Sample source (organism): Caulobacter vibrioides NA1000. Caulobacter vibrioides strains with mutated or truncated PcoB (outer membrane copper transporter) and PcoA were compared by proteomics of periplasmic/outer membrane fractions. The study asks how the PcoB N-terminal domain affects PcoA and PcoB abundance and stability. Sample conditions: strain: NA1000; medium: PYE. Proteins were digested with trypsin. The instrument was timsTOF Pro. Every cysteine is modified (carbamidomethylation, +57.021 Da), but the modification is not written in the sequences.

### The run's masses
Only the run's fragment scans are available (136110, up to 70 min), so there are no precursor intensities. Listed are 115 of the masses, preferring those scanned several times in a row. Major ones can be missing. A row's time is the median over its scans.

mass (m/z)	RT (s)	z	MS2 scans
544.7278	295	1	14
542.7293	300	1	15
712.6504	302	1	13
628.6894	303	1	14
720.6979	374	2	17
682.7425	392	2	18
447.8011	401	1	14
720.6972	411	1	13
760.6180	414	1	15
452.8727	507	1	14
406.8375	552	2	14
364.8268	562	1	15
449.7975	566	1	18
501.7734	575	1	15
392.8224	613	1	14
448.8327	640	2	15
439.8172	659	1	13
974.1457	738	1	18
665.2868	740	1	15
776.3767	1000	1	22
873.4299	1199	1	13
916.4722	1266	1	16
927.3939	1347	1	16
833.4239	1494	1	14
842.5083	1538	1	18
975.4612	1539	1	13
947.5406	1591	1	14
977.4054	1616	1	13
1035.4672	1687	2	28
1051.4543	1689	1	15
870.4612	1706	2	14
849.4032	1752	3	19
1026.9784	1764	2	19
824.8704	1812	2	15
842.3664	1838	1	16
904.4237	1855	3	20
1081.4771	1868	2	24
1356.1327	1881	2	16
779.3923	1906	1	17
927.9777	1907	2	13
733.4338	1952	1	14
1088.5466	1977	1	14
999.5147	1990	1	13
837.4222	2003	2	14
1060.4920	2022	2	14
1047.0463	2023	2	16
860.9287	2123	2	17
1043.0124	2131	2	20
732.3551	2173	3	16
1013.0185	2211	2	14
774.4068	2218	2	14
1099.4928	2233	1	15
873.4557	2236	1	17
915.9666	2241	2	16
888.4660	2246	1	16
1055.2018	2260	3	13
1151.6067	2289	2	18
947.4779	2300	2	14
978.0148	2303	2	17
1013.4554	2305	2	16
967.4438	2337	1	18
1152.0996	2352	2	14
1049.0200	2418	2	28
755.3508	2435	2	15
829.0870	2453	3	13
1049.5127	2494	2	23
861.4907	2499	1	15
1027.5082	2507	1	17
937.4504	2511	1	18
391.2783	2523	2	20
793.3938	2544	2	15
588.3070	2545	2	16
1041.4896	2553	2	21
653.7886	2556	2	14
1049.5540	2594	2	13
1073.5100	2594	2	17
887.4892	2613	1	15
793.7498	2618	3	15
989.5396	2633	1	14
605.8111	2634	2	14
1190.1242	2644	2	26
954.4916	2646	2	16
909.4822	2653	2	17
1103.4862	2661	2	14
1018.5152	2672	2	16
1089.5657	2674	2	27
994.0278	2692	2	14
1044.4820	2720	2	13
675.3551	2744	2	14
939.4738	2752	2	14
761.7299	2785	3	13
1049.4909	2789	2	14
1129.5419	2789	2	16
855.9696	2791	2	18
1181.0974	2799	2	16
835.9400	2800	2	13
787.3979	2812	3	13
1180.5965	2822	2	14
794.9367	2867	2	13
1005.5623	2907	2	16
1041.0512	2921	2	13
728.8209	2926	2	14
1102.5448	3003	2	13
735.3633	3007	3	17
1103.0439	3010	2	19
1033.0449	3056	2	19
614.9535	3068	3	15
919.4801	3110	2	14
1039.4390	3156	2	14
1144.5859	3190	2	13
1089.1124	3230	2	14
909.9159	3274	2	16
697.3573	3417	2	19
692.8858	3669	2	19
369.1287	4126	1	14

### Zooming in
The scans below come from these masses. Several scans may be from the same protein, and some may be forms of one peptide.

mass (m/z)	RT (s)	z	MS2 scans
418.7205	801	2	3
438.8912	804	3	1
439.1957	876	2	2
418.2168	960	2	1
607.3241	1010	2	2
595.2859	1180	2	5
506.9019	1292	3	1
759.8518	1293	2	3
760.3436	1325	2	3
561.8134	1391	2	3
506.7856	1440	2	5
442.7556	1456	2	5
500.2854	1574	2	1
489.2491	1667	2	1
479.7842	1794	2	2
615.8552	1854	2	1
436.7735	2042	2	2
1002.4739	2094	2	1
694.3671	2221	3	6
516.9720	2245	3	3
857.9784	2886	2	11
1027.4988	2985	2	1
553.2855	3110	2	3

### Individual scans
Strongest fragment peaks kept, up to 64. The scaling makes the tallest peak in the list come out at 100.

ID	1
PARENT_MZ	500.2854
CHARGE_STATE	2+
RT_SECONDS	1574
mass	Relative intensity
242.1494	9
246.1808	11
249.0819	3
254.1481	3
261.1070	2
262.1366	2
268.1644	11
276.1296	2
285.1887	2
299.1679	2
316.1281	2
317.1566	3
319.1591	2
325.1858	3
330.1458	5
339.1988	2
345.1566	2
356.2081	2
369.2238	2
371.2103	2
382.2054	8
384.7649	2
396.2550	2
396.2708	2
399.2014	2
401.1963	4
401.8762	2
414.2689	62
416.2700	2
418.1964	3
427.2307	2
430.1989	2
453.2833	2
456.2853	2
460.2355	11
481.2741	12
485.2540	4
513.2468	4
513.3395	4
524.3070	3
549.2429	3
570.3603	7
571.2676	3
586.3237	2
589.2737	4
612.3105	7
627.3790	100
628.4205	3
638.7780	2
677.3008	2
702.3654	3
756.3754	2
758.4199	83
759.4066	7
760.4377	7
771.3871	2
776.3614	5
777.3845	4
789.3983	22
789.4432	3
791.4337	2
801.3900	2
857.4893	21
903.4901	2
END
Ion assignments: y2 +VK at 246.1808; y4 +PA at 414.2689; y5 +V at 513.3395; y6 +G at 570.3603; y7 +G at 627.3790; y8 +M at 758.4199; y9 +V at 857.4893; b3 +AAV at 242.1494; internal-GVP at 254.1481; internal-VPA at 268.1644; internal-GVPA at 325.1858; internal-VMGG at 345.1566
Ranking:
- AAVMGGVPAVK (99%)
Source protein: Homoserine dehydrogenase (CCNA_01447, A0A0H3C7Y3)

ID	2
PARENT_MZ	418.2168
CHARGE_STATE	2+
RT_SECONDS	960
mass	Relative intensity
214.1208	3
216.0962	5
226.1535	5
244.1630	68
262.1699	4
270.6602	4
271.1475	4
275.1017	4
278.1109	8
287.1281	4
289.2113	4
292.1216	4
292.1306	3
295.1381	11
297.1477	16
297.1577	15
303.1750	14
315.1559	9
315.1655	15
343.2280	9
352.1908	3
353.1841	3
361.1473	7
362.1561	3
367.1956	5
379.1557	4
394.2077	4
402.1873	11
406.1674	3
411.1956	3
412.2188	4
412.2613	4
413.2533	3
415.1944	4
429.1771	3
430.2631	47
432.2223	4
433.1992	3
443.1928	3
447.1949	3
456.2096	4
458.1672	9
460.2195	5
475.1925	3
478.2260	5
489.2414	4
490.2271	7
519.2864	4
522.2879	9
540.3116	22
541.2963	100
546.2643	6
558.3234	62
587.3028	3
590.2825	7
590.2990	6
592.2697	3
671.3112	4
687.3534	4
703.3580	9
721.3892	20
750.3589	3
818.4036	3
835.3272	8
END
Ion assignments: y2 +PK at 244.1630; y3 +V at 343.2280; y4 +S at 430.2631; y5 +Q at 558.3234; y6 +Y at 721.3892; b3 +GGY at 278.1109; b4 +Q at 406.1674; b6 +SV at 592.2697; y2-H2O at 226.1535; y4-H2O at 412.2613; y5-H2O at 540.3116; y5-NH3 at 541.2963; y5-H2O^2+ at 270.6602; y5-NH3^2+ at 271.1475; y6-H2O at 703.3580; y6-H2O^2+ at 352.1908; b5-H2O at 475.1925; b7-H2O at 671.3112; internal-QS at 216.0962; internal-QSV at 315.1655; internal-YQS-H2O at 361.1473; internal-YQS at 379.1557; internal-QSVP at 412.2188; internal-YQSV at 478.2260
Ranking:
- GGYQSVPK (99%)
Source protein: Electron transfer flavoprotein-ubiquinone oxidoreductase (fzeA, A0A0H3C7Z9)

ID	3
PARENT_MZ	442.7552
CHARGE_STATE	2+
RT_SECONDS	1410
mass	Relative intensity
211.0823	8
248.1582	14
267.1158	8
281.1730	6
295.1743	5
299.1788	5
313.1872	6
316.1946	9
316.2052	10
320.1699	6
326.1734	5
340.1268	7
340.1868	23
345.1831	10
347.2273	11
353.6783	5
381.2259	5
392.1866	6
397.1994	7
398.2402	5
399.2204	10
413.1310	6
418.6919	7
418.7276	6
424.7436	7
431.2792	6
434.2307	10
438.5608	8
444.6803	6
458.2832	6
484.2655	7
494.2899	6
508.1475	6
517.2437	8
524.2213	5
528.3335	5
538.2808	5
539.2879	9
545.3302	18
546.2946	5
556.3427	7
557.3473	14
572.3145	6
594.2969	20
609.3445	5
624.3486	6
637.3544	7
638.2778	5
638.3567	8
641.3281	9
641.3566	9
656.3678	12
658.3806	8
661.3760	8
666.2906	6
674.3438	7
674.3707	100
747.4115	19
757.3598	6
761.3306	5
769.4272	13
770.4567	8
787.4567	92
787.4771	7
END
Ion assignments: y2 +TK at 248.1582; y3 +V at 347.2273; y5 +TP at 545.3302; y6 +E at 674.3707; y7 +L at 787.4567; b3 +PLE at 340.1868; b5 +TP at 538.2808; b6 +V at 637.3544; y6-H2O at 656.3678; internal-TPVT at 399.2204
Ranking:
- PLETPVTK (95%)
Source protein: Electron transfer flavoprotein-ubiquinone oxidoreductase (fzeA, A0A0H3C7Z9)

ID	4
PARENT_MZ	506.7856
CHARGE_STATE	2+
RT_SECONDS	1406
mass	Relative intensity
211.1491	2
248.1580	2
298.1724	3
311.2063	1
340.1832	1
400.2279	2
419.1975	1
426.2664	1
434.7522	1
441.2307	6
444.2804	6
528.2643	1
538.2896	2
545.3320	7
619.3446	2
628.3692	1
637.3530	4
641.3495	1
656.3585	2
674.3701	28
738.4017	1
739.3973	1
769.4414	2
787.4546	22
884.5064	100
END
Relative to scan 3, the neutral mass is about 128.06 Da heavier. Recurring here: scan 3's y2, y5, y6 and y7.
Ion assignments: y2 +TK at 248.1580; y4 +PV at 444.2804; y5 +T at 545.3320; y6 +E at 674.3701; y7 +L at 787.4546; y8 +P at 884.5064; y4-H2O at 426.2664; y6-H2O at 656.3585; y7-H2O at 769.4414; internal-PLE at 340.1832; internal-PLET at 441.2307; internal-PLETP at 538.2896; internal-PLETPV at 637.3530
Ranking:
- GAPLETPVTK (99%)
Source protein: Electron transfer flavoprotein-ubiquinone oxidoreductase (fzeA, A0A0H3C7Z9)

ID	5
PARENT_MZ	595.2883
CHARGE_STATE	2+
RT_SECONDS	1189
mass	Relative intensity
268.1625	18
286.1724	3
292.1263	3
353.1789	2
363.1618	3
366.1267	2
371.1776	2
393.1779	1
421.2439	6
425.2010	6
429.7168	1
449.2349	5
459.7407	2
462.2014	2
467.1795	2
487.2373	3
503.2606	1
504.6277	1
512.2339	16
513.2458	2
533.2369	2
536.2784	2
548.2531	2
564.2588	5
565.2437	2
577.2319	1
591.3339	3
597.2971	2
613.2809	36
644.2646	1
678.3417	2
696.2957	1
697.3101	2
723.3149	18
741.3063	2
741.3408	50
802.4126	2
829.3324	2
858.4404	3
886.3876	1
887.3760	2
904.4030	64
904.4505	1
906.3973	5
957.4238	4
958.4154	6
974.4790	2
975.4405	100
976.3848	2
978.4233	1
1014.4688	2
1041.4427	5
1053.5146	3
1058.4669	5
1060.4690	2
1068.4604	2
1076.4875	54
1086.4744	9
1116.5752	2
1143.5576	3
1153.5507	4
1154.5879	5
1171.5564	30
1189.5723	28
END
Ion assignments: y3 +YDK at 425.2010; y4 +S at 512.2339; y5 +T at 613.2809; y6 +Q at 741.3408; y6^2+ at 371.1776; y7 +Y at 904.4030; y8 +A at 975.4405; y9 +T at 1076.4875; b3 +LTA at 286.1724; b4 +Y at 449.2349; b6 +QT at 678.3417; y7-H2O at 886.3876; y7-NH3 at 887.3760; y8-H2O at 957.4238; y8-NH3 at 958.4154; y9-H2O at 1058.4669; b3-H2O at 268.1625; a4 at 421.2439; precursor at 1189.5723; internal-YQ at 292.1263; internal-SYD at 366.1267; internal-YQT at 393.1779; internal-TSYD at 467.1795
Ranking:
- LTAYQTSYDK (99%)
Source protein: Electron transfer flavoprotein-ubiquinone oxidoreductase (fzeA, A0A0H3C7Z9)

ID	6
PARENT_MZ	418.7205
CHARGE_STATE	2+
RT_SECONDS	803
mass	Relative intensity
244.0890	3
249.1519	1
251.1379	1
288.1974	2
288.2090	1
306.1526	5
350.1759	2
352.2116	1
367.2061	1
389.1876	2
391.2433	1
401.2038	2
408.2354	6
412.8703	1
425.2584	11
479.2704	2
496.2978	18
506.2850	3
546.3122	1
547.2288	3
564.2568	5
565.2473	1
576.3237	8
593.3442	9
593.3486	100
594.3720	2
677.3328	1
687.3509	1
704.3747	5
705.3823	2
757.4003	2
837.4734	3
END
Ion assignments: y2 +LR at 288.1974; y3 +H at 425.2584; y4 +A at 496.2978; y5 +P at 593.3486; b2 +DQ at 244.0890; y3-NH3 at 408.2354; y4-NH3 at 479.2704; y5-NH3 at 576.3237; y6-NH3 at 704.3747; internal-PAH at 306.1526; y6-NH3 iso1 at 705.3823
Ranking:
- DQPAHLR (95%)
Source protein: Electron transfer flavoprotein-ubiquinone oxidoreductase (fzeA, A0A0H3C7Z9)

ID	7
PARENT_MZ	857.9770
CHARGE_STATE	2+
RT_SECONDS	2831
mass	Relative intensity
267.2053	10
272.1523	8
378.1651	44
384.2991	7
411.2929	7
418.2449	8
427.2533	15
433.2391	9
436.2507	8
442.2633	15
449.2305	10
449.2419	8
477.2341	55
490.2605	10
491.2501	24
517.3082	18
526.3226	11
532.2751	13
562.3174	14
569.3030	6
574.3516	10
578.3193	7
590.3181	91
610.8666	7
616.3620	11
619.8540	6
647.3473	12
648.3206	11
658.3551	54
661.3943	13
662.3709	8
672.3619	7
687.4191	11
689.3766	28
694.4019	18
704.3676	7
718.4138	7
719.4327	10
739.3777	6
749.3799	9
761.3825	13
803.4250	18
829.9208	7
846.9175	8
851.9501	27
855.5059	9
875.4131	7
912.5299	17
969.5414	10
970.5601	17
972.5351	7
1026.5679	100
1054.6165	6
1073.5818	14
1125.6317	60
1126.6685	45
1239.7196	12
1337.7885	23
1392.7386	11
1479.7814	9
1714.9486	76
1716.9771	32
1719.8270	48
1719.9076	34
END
Ion assignments: y5 at 517.3082; y7 +GL at 687.4191; y9 +PA at 855.5059; y10 +G at 912.5299; y11 +G at 969.5414; y12 +G at 1026.5679; y13 +V at 1125.6317; y14^2+ +I at 619.8540; y15 +V at 1337.7885; b3 +YDV at 378.1651; b4 +V at 477.2341; b5 +I at 590.3181; b6 +V at 689.3766; b8 +GG at 803.4250; y14-H2O^2+ at 610.8666; a4 at 449.2419; a6 at 661.3943; precursor at 1714.9486; internal-VVIV at 411.2929; internal-DVVI at 427.2533
Ranking:
- YDVVIVGGGPAGLSAAIR (99%)
Source protein: Electron transfer flavoprotein-ubiquinone oxidoreductase (fzeA, A0A0H3C7Z9)

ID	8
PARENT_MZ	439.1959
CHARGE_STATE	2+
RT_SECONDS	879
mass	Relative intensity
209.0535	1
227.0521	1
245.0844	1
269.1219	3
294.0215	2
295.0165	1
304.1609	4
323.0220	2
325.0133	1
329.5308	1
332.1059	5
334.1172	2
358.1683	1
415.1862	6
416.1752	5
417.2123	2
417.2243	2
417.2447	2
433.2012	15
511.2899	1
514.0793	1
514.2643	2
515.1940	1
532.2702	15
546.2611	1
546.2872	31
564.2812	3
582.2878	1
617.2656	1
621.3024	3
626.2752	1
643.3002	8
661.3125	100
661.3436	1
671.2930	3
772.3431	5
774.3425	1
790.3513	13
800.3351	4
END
Ion assignments: y2 +RE at 304.1609; y3 +E at 433.2012; y4 +L at 546.2872; y5 +D at 661.3125; y6 +E at 790.3513; b3 +SED at 332.1059; y3-H2O at 415.1862; y3-NH3 at 416.1752; y5-H2O at 643.3002; y6-H2O at 772.3431
Ranking:
- SEDLERE (99%)
Source protein: Electron transfer flavoprotein-ubiquinone oxidoreductase (fzeA, A0A0H3C7Z9)

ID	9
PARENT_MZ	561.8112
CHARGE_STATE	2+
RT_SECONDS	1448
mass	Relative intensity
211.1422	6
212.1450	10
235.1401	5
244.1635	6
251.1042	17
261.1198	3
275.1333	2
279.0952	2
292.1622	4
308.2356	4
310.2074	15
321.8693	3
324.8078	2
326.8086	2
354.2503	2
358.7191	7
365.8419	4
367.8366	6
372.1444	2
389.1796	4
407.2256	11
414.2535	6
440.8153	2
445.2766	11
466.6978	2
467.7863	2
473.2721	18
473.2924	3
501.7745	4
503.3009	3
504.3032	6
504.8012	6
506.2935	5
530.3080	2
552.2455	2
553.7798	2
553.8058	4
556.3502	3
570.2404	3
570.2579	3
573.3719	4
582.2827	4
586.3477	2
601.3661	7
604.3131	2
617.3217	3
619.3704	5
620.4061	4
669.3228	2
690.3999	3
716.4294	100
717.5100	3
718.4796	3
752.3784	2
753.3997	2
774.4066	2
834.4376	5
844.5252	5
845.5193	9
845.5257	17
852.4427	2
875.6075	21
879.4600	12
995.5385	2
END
Ion assignments: y2 +PK at 244.1635; y3 +Y at 407.2256; y4 +V at 506.2935; y5 +I at 619.3704; y6 +P at 716.4294; y6^2+ at 358.7191; y7 +K at 844.5252; y8^2+ +Y at 504.3032; b2 +DY at 279.0952; b5 +KPI at 617.3217; b7 +VY at 879.4600; y7-NH3^2+ at 414.2535; b3-H2O at 389.1796; a2 at 251.1042; internal-PI at 211.1422; internal-YP at 261.1198; internal-YK at 292.1622; internal-PIV at 310.2074; internal-PIVY at 473.2721; y8^2+ iso1 at 504.8012
Ranking:
- DYKPIVYPK (99%)
Source protein: Electron transfer flavoprotein-ubiquinone oxidoreductase (fzeA, A0A0H3C7Z9)

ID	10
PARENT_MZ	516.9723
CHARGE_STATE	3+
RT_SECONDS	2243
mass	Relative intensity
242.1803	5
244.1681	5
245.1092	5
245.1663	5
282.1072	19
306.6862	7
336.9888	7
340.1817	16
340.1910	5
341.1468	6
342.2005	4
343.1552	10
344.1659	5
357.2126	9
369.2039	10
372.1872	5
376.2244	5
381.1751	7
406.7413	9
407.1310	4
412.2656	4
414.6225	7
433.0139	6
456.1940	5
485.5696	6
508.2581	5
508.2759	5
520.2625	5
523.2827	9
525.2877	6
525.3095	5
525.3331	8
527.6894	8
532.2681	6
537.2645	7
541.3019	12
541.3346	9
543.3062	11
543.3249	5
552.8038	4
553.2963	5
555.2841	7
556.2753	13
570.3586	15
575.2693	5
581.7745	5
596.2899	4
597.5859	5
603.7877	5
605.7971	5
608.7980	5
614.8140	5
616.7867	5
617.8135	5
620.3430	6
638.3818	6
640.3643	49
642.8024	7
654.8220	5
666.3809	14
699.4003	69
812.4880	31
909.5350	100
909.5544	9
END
Ion assignments: y2 +PK at 244.1681; y5 +VNL at 570.3586; y6 +Q[Deamidated] at 699.4003; y7 +I at 812.4880; y7^2+ at 406.7413; y8 +P at 909.5350; b3 +LKD at 357.2126; b5 +PS at 541.3019; b6 +V at 640.3643; b3-NH3 at 340.1910; b5-H2O at 523.2827; internal-IQ[Deamidated]V at 342.2005; internal-PIQ[Deamidated]VN at 553.2963; internal-PIQ[Deamidated]VNL at 666.3809
Ranking:
- LKDPSVPIQ[Deamidated]VNLPK (98%)
Source protein: Electron transfer flavoprotein-ubiquinone oxidoreductase (fzeA, A0A0H3C7Z9)

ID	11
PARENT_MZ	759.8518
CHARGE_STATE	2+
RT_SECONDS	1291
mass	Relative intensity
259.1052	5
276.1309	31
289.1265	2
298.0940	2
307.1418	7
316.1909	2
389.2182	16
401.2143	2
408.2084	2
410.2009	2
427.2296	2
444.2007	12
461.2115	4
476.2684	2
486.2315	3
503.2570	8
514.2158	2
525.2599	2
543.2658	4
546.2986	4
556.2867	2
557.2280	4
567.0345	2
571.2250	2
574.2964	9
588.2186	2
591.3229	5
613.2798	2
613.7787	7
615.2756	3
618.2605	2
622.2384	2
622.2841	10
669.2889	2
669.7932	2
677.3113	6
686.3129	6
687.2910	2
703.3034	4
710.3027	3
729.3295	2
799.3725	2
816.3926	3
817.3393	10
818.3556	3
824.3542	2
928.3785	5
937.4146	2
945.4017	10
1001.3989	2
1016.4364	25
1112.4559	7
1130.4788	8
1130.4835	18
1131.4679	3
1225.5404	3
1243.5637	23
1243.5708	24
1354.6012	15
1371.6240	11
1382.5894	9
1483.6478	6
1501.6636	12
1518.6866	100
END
Ion assignments: y2 +CK at 307.1418; y3 +H at 444.2007; y4 +V at 543.2658; y5 +C at 703.3034; y6 +N at 817.3393; y7 +Q at 945.4017; y8 +A at 1016.4364; y9 +N at 1130.4835; y10 +I at 1243.5637; y10^2+ at 622.2841; y11 +Q at 1371.6240; y11^2+ at 686.3129; b2 +FQ at 276.1309; b3 +I at 389.2182; b4 +N at 503.2570; b5 +A at 574.2964; b7 +QN at 816.3926; y4-H2O at 525.2599; y7-NH3 at 928.3785; y9-NH3^2+ at 557.2280; y10-NH3^2+ at 613.7787; b2-NH3 at 259.1052; b4-NH3 at 486.2315; b5-H2O at 556.2867; b7-NH3 at 799.3725; a5 at 546.2986; precursor at 1518.6866; internal-HC at 298.0940; internal-QINA at 427.2296
Ranking:
- FQINAQNCVHCK (99%)
Source protein: Electron transfer flavoprotein-ubiquinone oxidoreductase (fzeA, A0A0H3C7Z9)

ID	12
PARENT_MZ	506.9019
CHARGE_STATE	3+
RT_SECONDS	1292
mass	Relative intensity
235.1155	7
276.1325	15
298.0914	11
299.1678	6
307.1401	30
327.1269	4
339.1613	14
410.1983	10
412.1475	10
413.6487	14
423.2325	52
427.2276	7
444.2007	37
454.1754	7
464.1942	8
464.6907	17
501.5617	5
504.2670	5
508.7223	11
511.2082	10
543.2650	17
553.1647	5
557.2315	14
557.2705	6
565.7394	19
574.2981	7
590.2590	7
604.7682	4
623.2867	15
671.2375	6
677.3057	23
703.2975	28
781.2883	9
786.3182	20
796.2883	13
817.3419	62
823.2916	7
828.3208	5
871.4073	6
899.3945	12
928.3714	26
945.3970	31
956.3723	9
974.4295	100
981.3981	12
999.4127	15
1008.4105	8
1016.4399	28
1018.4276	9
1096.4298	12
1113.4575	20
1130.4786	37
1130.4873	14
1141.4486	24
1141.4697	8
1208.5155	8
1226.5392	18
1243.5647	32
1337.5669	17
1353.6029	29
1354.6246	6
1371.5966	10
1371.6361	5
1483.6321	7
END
The same neutral mass as scan 11, in a different charge state and at about the same time. Shared peaks include scan 11's y4, y5, y6, y7, y8, y9, y10 and y11.
Ion assignments: y2 +CK at 307.1401; y3 +H at 444.2007; y4 +V at 543.2650; y5 +C at 703.2975; y6 +N at 817.3419; y7 +Q at 945.3970; y8 +A at 1016.4399; y8^2+ at 508.7223; y9 +N at 1130.4873; y9^2+ at 565.7394; y10 +I at 1243.5647; y11 +Q at 1371.6361; b2 +FQ at 276.1325; b5 +INA at 574.2981; y7-NH3 at 928.3714; y7-NH3^2+ at 464.6907; y8-NH3 at 999.4127; y9-NH3 at 1113.4575; y9-NH3^2+ at 557.2315; y10-NH3 at 1226.5392; b5-NH3 at 557.2705; internal-INA at 299.1678; internal-QINA at 427.2276; internal-NCVH at 511.2082
Ranking:
- FQINAQNCVHCK (99%)
Source protein: Electron transfer flavoprotein-ubiquinone oxidoreductase (fzeA, A0A0H3C7Z9)

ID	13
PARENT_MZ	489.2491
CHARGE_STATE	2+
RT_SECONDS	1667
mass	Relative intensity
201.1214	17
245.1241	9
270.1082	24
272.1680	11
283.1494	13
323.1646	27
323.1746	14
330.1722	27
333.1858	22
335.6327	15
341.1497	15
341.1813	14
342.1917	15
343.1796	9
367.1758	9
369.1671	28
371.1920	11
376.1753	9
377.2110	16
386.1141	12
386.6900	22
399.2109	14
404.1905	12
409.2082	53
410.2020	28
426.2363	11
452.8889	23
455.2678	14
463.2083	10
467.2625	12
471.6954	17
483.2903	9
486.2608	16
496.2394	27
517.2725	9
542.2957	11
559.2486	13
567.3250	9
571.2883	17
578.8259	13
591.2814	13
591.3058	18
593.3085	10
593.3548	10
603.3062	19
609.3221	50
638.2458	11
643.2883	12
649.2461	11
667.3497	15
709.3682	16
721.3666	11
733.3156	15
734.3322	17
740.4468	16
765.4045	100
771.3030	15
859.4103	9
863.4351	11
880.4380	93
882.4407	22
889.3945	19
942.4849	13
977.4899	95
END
Ion assignments: y3 +FDK at 409.2082; y4 +S at 496.2394; y5 +I at 609.3221; y8 +DGV at 880.4380; b3 +PDG at 270.1082; precursor at 977.4899
Ranking:
- PDGVISFDK (99%)
Source protein: Electron transfer flavoprotein-ubiquinone oxidoreductase (fzeA, A0A0H3C7Z9)

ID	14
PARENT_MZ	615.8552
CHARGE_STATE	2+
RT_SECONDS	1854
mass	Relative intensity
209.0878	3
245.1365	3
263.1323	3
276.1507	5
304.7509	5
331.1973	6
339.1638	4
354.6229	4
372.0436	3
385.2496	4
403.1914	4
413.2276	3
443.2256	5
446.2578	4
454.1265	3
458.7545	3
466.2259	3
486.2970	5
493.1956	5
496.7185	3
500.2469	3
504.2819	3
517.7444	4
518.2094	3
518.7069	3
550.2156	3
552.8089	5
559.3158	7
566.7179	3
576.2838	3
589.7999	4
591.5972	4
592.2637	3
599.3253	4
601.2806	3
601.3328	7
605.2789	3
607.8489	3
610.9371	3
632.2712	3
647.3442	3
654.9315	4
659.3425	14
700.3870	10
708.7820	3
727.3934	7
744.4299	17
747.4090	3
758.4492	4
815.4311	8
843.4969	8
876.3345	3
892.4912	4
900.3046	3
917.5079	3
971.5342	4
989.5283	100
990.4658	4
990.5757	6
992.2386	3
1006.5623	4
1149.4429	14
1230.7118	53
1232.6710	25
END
Ion assignments: no assignments
Ranking: unknown

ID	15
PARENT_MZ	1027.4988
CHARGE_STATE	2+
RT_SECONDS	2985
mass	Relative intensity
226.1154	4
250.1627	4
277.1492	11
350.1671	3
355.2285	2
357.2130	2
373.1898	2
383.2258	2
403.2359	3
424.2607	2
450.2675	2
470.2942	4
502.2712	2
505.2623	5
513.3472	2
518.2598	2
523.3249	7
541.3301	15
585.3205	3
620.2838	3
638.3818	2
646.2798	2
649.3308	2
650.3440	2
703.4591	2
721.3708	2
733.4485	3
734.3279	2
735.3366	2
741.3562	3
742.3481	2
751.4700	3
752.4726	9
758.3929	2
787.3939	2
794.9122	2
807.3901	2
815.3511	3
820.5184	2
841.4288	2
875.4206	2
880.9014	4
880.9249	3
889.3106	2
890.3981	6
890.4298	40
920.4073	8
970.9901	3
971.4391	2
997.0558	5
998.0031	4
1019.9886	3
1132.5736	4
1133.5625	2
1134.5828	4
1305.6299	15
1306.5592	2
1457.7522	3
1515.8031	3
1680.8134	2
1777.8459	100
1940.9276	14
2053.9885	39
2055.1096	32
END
Ion assignments: y5 at 505.2623; y6 +D at 620.2838; y7 +N at 734.3279; y8 +W at 920.4073; y10 +LV at 1132.5736; y16 at 1680.8134; y17 +P at 1777.8459; y18 +Y at 1940.9276; b2 +IY at 277.1492; b6 at 649.3308; b8 +AS at 807.3901; b11 +DLV at 1134.5828; y17-NH3^2+ at 880.9014; precursor at 2053.9885
Ranking:
- IYPGFAASDLVWNDDGSVK (99%)
Source protein: Electron transfer flavoprotein-ubiquinone oxidoreductase (fzeA, A0A0H3C7Z9)

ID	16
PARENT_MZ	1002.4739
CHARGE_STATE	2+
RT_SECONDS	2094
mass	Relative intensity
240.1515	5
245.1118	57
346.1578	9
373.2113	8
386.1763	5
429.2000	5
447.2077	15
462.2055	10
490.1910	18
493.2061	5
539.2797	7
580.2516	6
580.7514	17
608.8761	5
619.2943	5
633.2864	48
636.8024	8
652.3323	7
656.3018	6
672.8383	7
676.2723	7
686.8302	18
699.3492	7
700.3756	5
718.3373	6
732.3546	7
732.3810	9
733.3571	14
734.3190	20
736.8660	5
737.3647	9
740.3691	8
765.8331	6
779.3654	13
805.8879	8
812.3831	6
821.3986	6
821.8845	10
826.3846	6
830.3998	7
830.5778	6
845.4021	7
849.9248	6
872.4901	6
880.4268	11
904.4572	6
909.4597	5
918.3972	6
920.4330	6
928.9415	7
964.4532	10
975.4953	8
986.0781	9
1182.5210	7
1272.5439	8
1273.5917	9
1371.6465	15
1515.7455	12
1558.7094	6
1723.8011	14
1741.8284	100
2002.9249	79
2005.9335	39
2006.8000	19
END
Ion assignments: y2 +PE at 245.1118; y3 +T at 346.1578; y4 +T at 447.2077; y5 +W at 633.2864; y6 +V at 732.3546; b4 at 490.1910; b10^2+ at 580.2516; b11^2+ +I at 636.8024; b12 +V at 1371.6465; b13^2+ +W at 779.3654; b15^2+ +TT at 880.4268; b16^2+ +P at 928.9415; y4-H2O at 429.2000; y14-NH3^2+ at 805.8879; b15-H2O at 1741.8284; b16-NH3^2+ at 920.4330
Ranking:
- TCDIKDPSQNIVWTTPE (99%)
Source protein: Electron transfer flavoprotein-ubiquinone oxidoreductase (fzeA, A0A0H3C7Z9)

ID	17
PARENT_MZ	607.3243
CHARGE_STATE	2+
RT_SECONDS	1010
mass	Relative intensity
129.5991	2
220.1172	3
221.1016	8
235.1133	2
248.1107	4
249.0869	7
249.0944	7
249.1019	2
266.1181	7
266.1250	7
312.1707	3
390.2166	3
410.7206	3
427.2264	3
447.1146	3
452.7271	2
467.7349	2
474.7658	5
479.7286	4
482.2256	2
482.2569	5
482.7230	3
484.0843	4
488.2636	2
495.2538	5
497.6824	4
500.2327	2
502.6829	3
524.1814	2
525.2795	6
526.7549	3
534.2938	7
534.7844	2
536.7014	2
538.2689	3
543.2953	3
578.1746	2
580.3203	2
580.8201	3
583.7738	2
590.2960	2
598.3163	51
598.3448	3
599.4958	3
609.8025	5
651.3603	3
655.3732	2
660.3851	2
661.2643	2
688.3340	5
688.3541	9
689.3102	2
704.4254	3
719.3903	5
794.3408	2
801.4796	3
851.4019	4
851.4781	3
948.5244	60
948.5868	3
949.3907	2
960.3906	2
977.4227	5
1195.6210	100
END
Ion assignments: y4 at 495.2538; y5 +R at 651.3603; y7 +TV at 851.4781; y8 +P at 948.5244; y8^2+ at 474.7658; y9^2+ +H at 543.2953; b2 +QH at 266.1250; b6 at 719.3903; y9-H2O^2+ at 534.2938; y9-NH3^2+ at 534.7844; b2-H2O at 248.1107; b2-NH3 at 249.1019; b9-NH3^2+ at 525.2795; precursor-H2O^2+ at 598.3163
Ranking:
- QHPTVRPHLE (98%)
Source protein: Electron transfer flavoprotein-ubiquinone oxidoreductase (fzeA, A0A0H3C7Z9)

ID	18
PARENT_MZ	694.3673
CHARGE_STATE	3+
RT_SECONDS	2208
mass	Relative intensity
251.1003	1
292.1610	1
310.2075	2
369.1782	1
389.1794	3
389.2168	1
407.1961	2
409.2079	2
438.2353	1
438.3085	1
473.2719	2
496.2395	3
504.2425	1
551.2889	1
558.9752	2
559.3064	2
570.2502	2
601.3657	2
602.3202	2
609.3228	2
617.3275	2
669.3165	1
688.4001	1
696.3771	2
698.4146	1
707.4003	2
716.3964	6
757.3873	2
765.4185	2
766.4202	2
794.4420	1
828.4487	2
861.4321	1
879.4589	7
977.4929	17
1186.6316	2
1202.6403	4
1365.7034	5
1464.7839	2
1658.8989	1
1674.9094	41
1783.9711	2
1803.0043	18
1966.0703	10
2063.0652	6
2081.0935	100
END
Compared with scan 9, this peptide measures about 958.47 Da heavier. Recurring here: scan 9's b5 and b7. Moved by the same mass: scan 9's y2 to 1202.6403 (y11 here), y3 to 1365.7034 (y12 here), y4 to 1464.7839 (y13 here), y6 to 1674.9094 (y15 here), y7 to 1803.0043 (y16 here).
Ion assignments: y3 +FDK at 409.2079; y4 +S at 496.2395; y5 +I at 609.3228; y7 +GV at 765.4185; y9 +PD at 977.4929; y11 +PK at 1202.6403; y12 +Y at 1365.7034; y13 +V at 1464.7839; y15 +PI at 1674.9094; y15^3+ at 558.9752; y16 +K at 1803.0043; y17 +Y at 1966.0703; b3 +DYK at 407.1961; b4 +P at 504.2425; b5 +I at 617.3275; b6 +V at 716.3964; b7 +Y at 879.4589; b3-H2O at 389.1794; a2 at 251.1003; a6 at 688.4001; precursor at 2081.0935; internal-PDGV at 369.1782; internal-YKP at 389.2168; internal-PKPD at 438.2353; internal-KPIV at 438.3085; internal-PIVY at 473.2719; y15^3+ iso1 at 559.3064
Ranking:
- DYKPIVYPKPDGVISFDK (99%)
Source protein: Electron transfer flavoprotein-ubiquinone oxidoreductase (fzeA, A0A0H3C7Z9)

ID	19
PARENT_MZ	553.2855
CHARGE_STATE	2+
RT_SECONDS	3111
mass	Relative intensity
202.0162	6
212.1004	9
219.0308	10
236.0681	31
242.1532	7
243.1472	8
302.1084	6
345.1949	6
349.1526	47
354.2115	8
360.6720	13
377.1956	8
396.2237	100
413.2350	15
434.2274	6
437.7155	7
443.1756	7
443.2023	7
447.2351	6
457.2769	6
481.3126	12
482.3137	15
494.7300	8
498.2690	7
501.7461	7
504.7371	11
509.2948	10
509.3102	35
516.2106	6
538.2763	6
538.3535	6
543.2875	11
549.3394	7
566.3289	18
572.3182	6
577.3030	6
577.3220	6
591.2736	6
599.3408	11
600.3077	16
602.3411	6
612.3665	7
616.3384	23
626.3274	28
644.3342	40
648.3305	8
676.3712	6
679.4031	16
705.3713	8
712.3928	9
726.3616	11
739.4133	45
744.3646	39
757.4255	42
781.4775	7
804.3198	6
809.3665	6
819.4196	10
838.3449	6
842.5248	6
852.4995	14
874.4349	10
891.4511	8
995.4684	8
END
Ion assignments: y2 +GC at 236.0681; y3 +I at 349.1526; y8 at 744.3646; y9 +F at 891.4511; b7 at 644.3342; b8 +L at 757.4255; b5-H2O at 498.2690; b7-H2O at 626.3274; b8-H2O at 739.4133; b9-H2O at 852.4995; a7 at 616.3384; internal-PGG at 212.1004; internal-PGGAL at 396.2237
Ranking:
- LTFPGGALIGC (99%)
Source protein: Electron transfer flavoprotein-ubiquinone oxidoreductase (fzeA, A0A0H3C7Z9)

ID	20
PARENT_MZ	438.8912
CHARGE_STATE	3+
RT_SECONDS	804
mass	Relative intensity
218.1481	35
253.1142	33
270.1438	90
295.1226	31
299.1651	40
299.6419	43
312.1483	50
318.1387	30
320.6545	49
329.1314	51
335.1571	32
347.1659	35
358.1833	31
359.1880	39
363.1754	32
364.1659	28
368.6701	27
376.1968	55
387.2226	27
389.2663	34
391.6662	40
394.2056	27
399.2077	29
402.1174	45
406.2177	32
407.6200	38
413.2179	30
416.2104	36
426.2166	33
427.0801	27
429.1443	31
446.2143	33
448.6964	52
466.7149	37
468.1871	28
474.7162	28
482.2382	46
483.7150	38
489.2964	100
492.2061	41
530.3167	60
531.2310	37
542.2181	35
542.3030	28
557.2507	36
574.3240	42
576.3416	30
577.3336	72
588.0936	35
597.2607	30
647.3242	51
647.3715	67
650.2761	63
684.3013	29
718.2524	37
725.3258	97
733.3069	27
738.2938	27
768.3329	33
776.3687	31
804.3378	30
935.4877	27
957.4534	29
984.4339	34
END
Ion assignments: y2 +AK at 218.1481; y5 +TGL at 489.2964; y6 +S at 576.3416; y7 +A at 647.3715; b4 at 482.2382; b5 +D at 597.2607; b10 at 984.4339; b3-H2O at 363.1754; b3-NH3 at 364.1659; b10-H2O^2+ at 483.7150
Ranking:
- HDKTDAASTGLAK (99%)
Source protein: Electron transfer flavoprotein-ubiquinone oxidoreductase (fzeA, A0A0H3C7Z9)

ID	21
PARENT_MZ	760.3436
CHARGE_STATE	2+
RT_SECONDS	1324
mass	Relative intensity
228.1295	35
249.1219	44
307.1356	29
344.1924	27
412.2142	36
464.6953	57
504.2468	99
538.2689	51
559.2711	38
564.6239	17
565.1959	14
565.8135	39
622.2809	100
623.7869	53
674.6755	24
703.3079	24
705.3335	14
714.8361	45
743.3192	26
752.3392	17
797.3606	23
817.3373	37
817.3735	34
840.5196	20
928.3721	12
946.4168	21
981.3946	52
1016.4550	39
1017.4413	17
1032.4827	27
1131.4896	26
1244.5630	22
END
Relative to scan 11, the neutral mass is about 0.98 Da heavier. Shared peaks include scan 11's y5, y6 and y8. Shifted by that mass: scan 11's b4 to 504.2468, b7 to 817.3735, y9 to 1131.4896, y10 to 1244.5630.
Ion assignments: y5 at 703.3079; y6 +N at 817.3373; y8 +AQ at 1016.4550; y9 +N[Deamidated] at 1131.4896; y10 +I at 1244.5630; b4 at 504.2468; b7 +AQN at 817.3735; y7-NH3 at 928.3721; y7-NH3^2+ at 464.6953
Ranking:
- FQIN[Deamidated]AQNCVHCK (65%)
- anything else (35%)
Source protein: Electron transfer flavoprotein-ubiquinone oxidoreductase (fzeA, A0A0H3C7Z9), if the peptide is right

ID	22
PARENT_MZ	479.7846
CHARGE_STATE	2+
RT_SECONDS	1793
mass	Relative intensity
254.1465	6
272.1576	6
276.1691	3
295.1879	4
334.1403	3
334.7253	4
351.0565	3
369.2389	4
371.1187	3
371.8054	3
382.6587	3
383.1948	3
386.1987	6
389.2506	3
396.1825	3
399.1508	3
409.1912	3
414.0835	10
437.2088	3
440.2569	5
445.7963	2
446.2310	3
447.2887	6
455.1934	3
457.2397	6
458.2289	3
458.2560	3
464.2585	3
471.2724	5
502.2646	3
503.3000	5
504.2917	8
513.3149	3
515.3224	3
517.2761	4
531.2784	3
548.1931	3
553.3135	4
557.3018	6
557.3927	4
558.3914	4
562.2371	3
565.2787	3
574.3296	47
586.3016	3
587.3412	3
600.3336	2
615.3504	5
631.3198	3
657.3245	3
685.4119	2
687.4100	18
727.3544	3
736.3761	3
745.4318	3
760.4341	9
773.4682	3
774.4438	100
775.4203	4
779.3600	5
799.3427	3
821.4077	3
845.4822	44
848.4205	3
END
Ion assignments: y2 +TR at 276.1691; y3 +L at 389.2506; y4 +N at 503.3000; y5 +A at 574.3296; y6 +L at 687.4100; y7 +S at 774.4438; y8 +A at 845.4822; b3 +IAS at 272.1576; y5-NH3 at 557.3018; b3-H2O at 254.1465; precursor-NH3^2+ at 471.2724
Ranking:
- IASLANLTR (99%)
Source protein: Electron transfer flavoprotein-ubiquinone oxidoreductase (fzeA, A0A0H3C7Z9)

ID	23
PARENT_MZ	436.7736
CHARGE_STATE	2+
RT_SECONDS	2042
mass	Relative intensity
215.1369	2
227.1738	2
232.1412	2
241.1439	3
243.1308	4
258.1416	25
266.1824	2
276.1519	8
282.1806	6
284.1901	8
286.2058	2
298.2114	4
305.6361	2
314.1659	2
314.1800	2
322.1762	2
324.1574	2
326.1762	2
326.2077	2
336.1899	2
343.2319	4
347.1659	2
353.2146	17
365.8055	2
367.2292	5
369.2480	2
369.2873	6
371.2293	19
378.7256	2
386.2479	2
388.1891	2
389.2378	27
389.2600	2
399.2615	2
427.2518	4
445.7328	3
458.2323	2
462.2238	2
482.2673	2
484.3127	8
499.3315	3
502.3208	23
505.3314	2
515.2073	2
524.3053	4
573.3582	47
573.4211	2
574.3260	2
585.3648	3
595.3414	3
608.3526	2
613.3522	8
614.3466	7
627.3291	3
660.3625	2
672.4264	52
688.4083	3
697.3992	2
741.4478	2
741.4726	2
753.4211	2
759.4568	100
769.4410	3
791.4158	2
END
Ion assignments: y2 +EK at 276.1519; y3 +L at 389.2378; y4 +L at 502.3208; y5 +A at 573.3582; y6 +V at 672.4264; y7 +S at 759.4568; b4 at 371.2293; b5 +L at 484.3127; y2-H2O at 258.1416; y7-H2O at 741.4478; b3-H2O at 282.1806; b4-H2O at 353.2146; a4 at 343.2319; internal-LE-CO at 215.1369; internal-LL at 227.1738; internal-LE at 243.1308; internal-ALL at 298.2114; internal-ALLE at 427.2518
Ranking:
- ISVALLEK (99%)
Source protein: Electron transfer flavoprotein-ubiquinone oxidoreductase (fzeA, A0A0H3C7Z9)

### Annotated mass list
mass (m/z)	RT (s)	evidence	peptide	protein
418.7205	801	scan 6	DQPAHLR	fzeA
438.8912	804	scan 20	HDKTDAASTGLAK	fzeA
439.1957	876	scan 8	SEDLERE	fzeA
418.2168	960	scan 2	GGYQSVPK	fzeA
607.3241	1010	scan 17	QHPTVRPHLE	fzeA
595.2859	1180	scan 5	LTAYQTSYDK	fzeA
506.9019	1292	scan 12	FQINAQNCVHCK	fzeA
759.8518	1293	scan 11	FQINAQNCVHCK	fzeA
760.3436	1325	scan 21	FQIN[Deamidated]AQNCVHCK (uncertain)	fzeA, if the peptide is right
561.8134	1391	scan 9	DYKPIVYPK	fzeA
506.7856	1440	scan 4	GAPLETPVTK	fzeA
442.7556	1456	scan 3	PLETPVTK	fzeA
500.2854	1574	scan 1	AAVMGGVPAVK	Homoserine dehydrogenase (A0A0H3C7Y3)
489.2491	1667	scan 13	PDGVISFDK	fzeA
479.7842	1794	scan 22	IASLANLTR	fzeA
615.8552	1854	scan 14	unknown	-
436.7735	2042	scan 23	ISVALLEK	fzeA
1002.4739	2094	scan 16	TCDIKDPSQNIVWTTPE	fzeA
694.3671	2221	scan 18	DYKPIVYPKPDGVISFDK	fzeA
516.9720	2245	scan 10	LKDPSVPIQ[Deamidated]VNLPK	fzeA
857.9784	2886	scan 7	YDVVIVGGGPAGLSAAIR	fzeA
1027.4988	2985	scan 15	IYPGFAASDLVWNDDGSVK	fzeA
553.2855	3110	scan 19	LTFPGGALIGC	fzeA

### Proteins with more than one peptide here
- Scans 2, 3, 4, 5, 6, 7, 8, 9, 10, 11, 12, 13, 15, 16, 17, 18, 19, 20, 22 and 23: 19 peptides of Electron transfer flavoprotein-ubiquinone oxidoreductase (fzeA, A0A0H3C7Z9). These scans cover residues 2-8, 12-29, 41-48, 78-87, 117-125, 138-156, 287-296, 311-329, 369-378, 429-459, 473-493 and 520-548 of its 558 residues. Scan 21 may belong here too.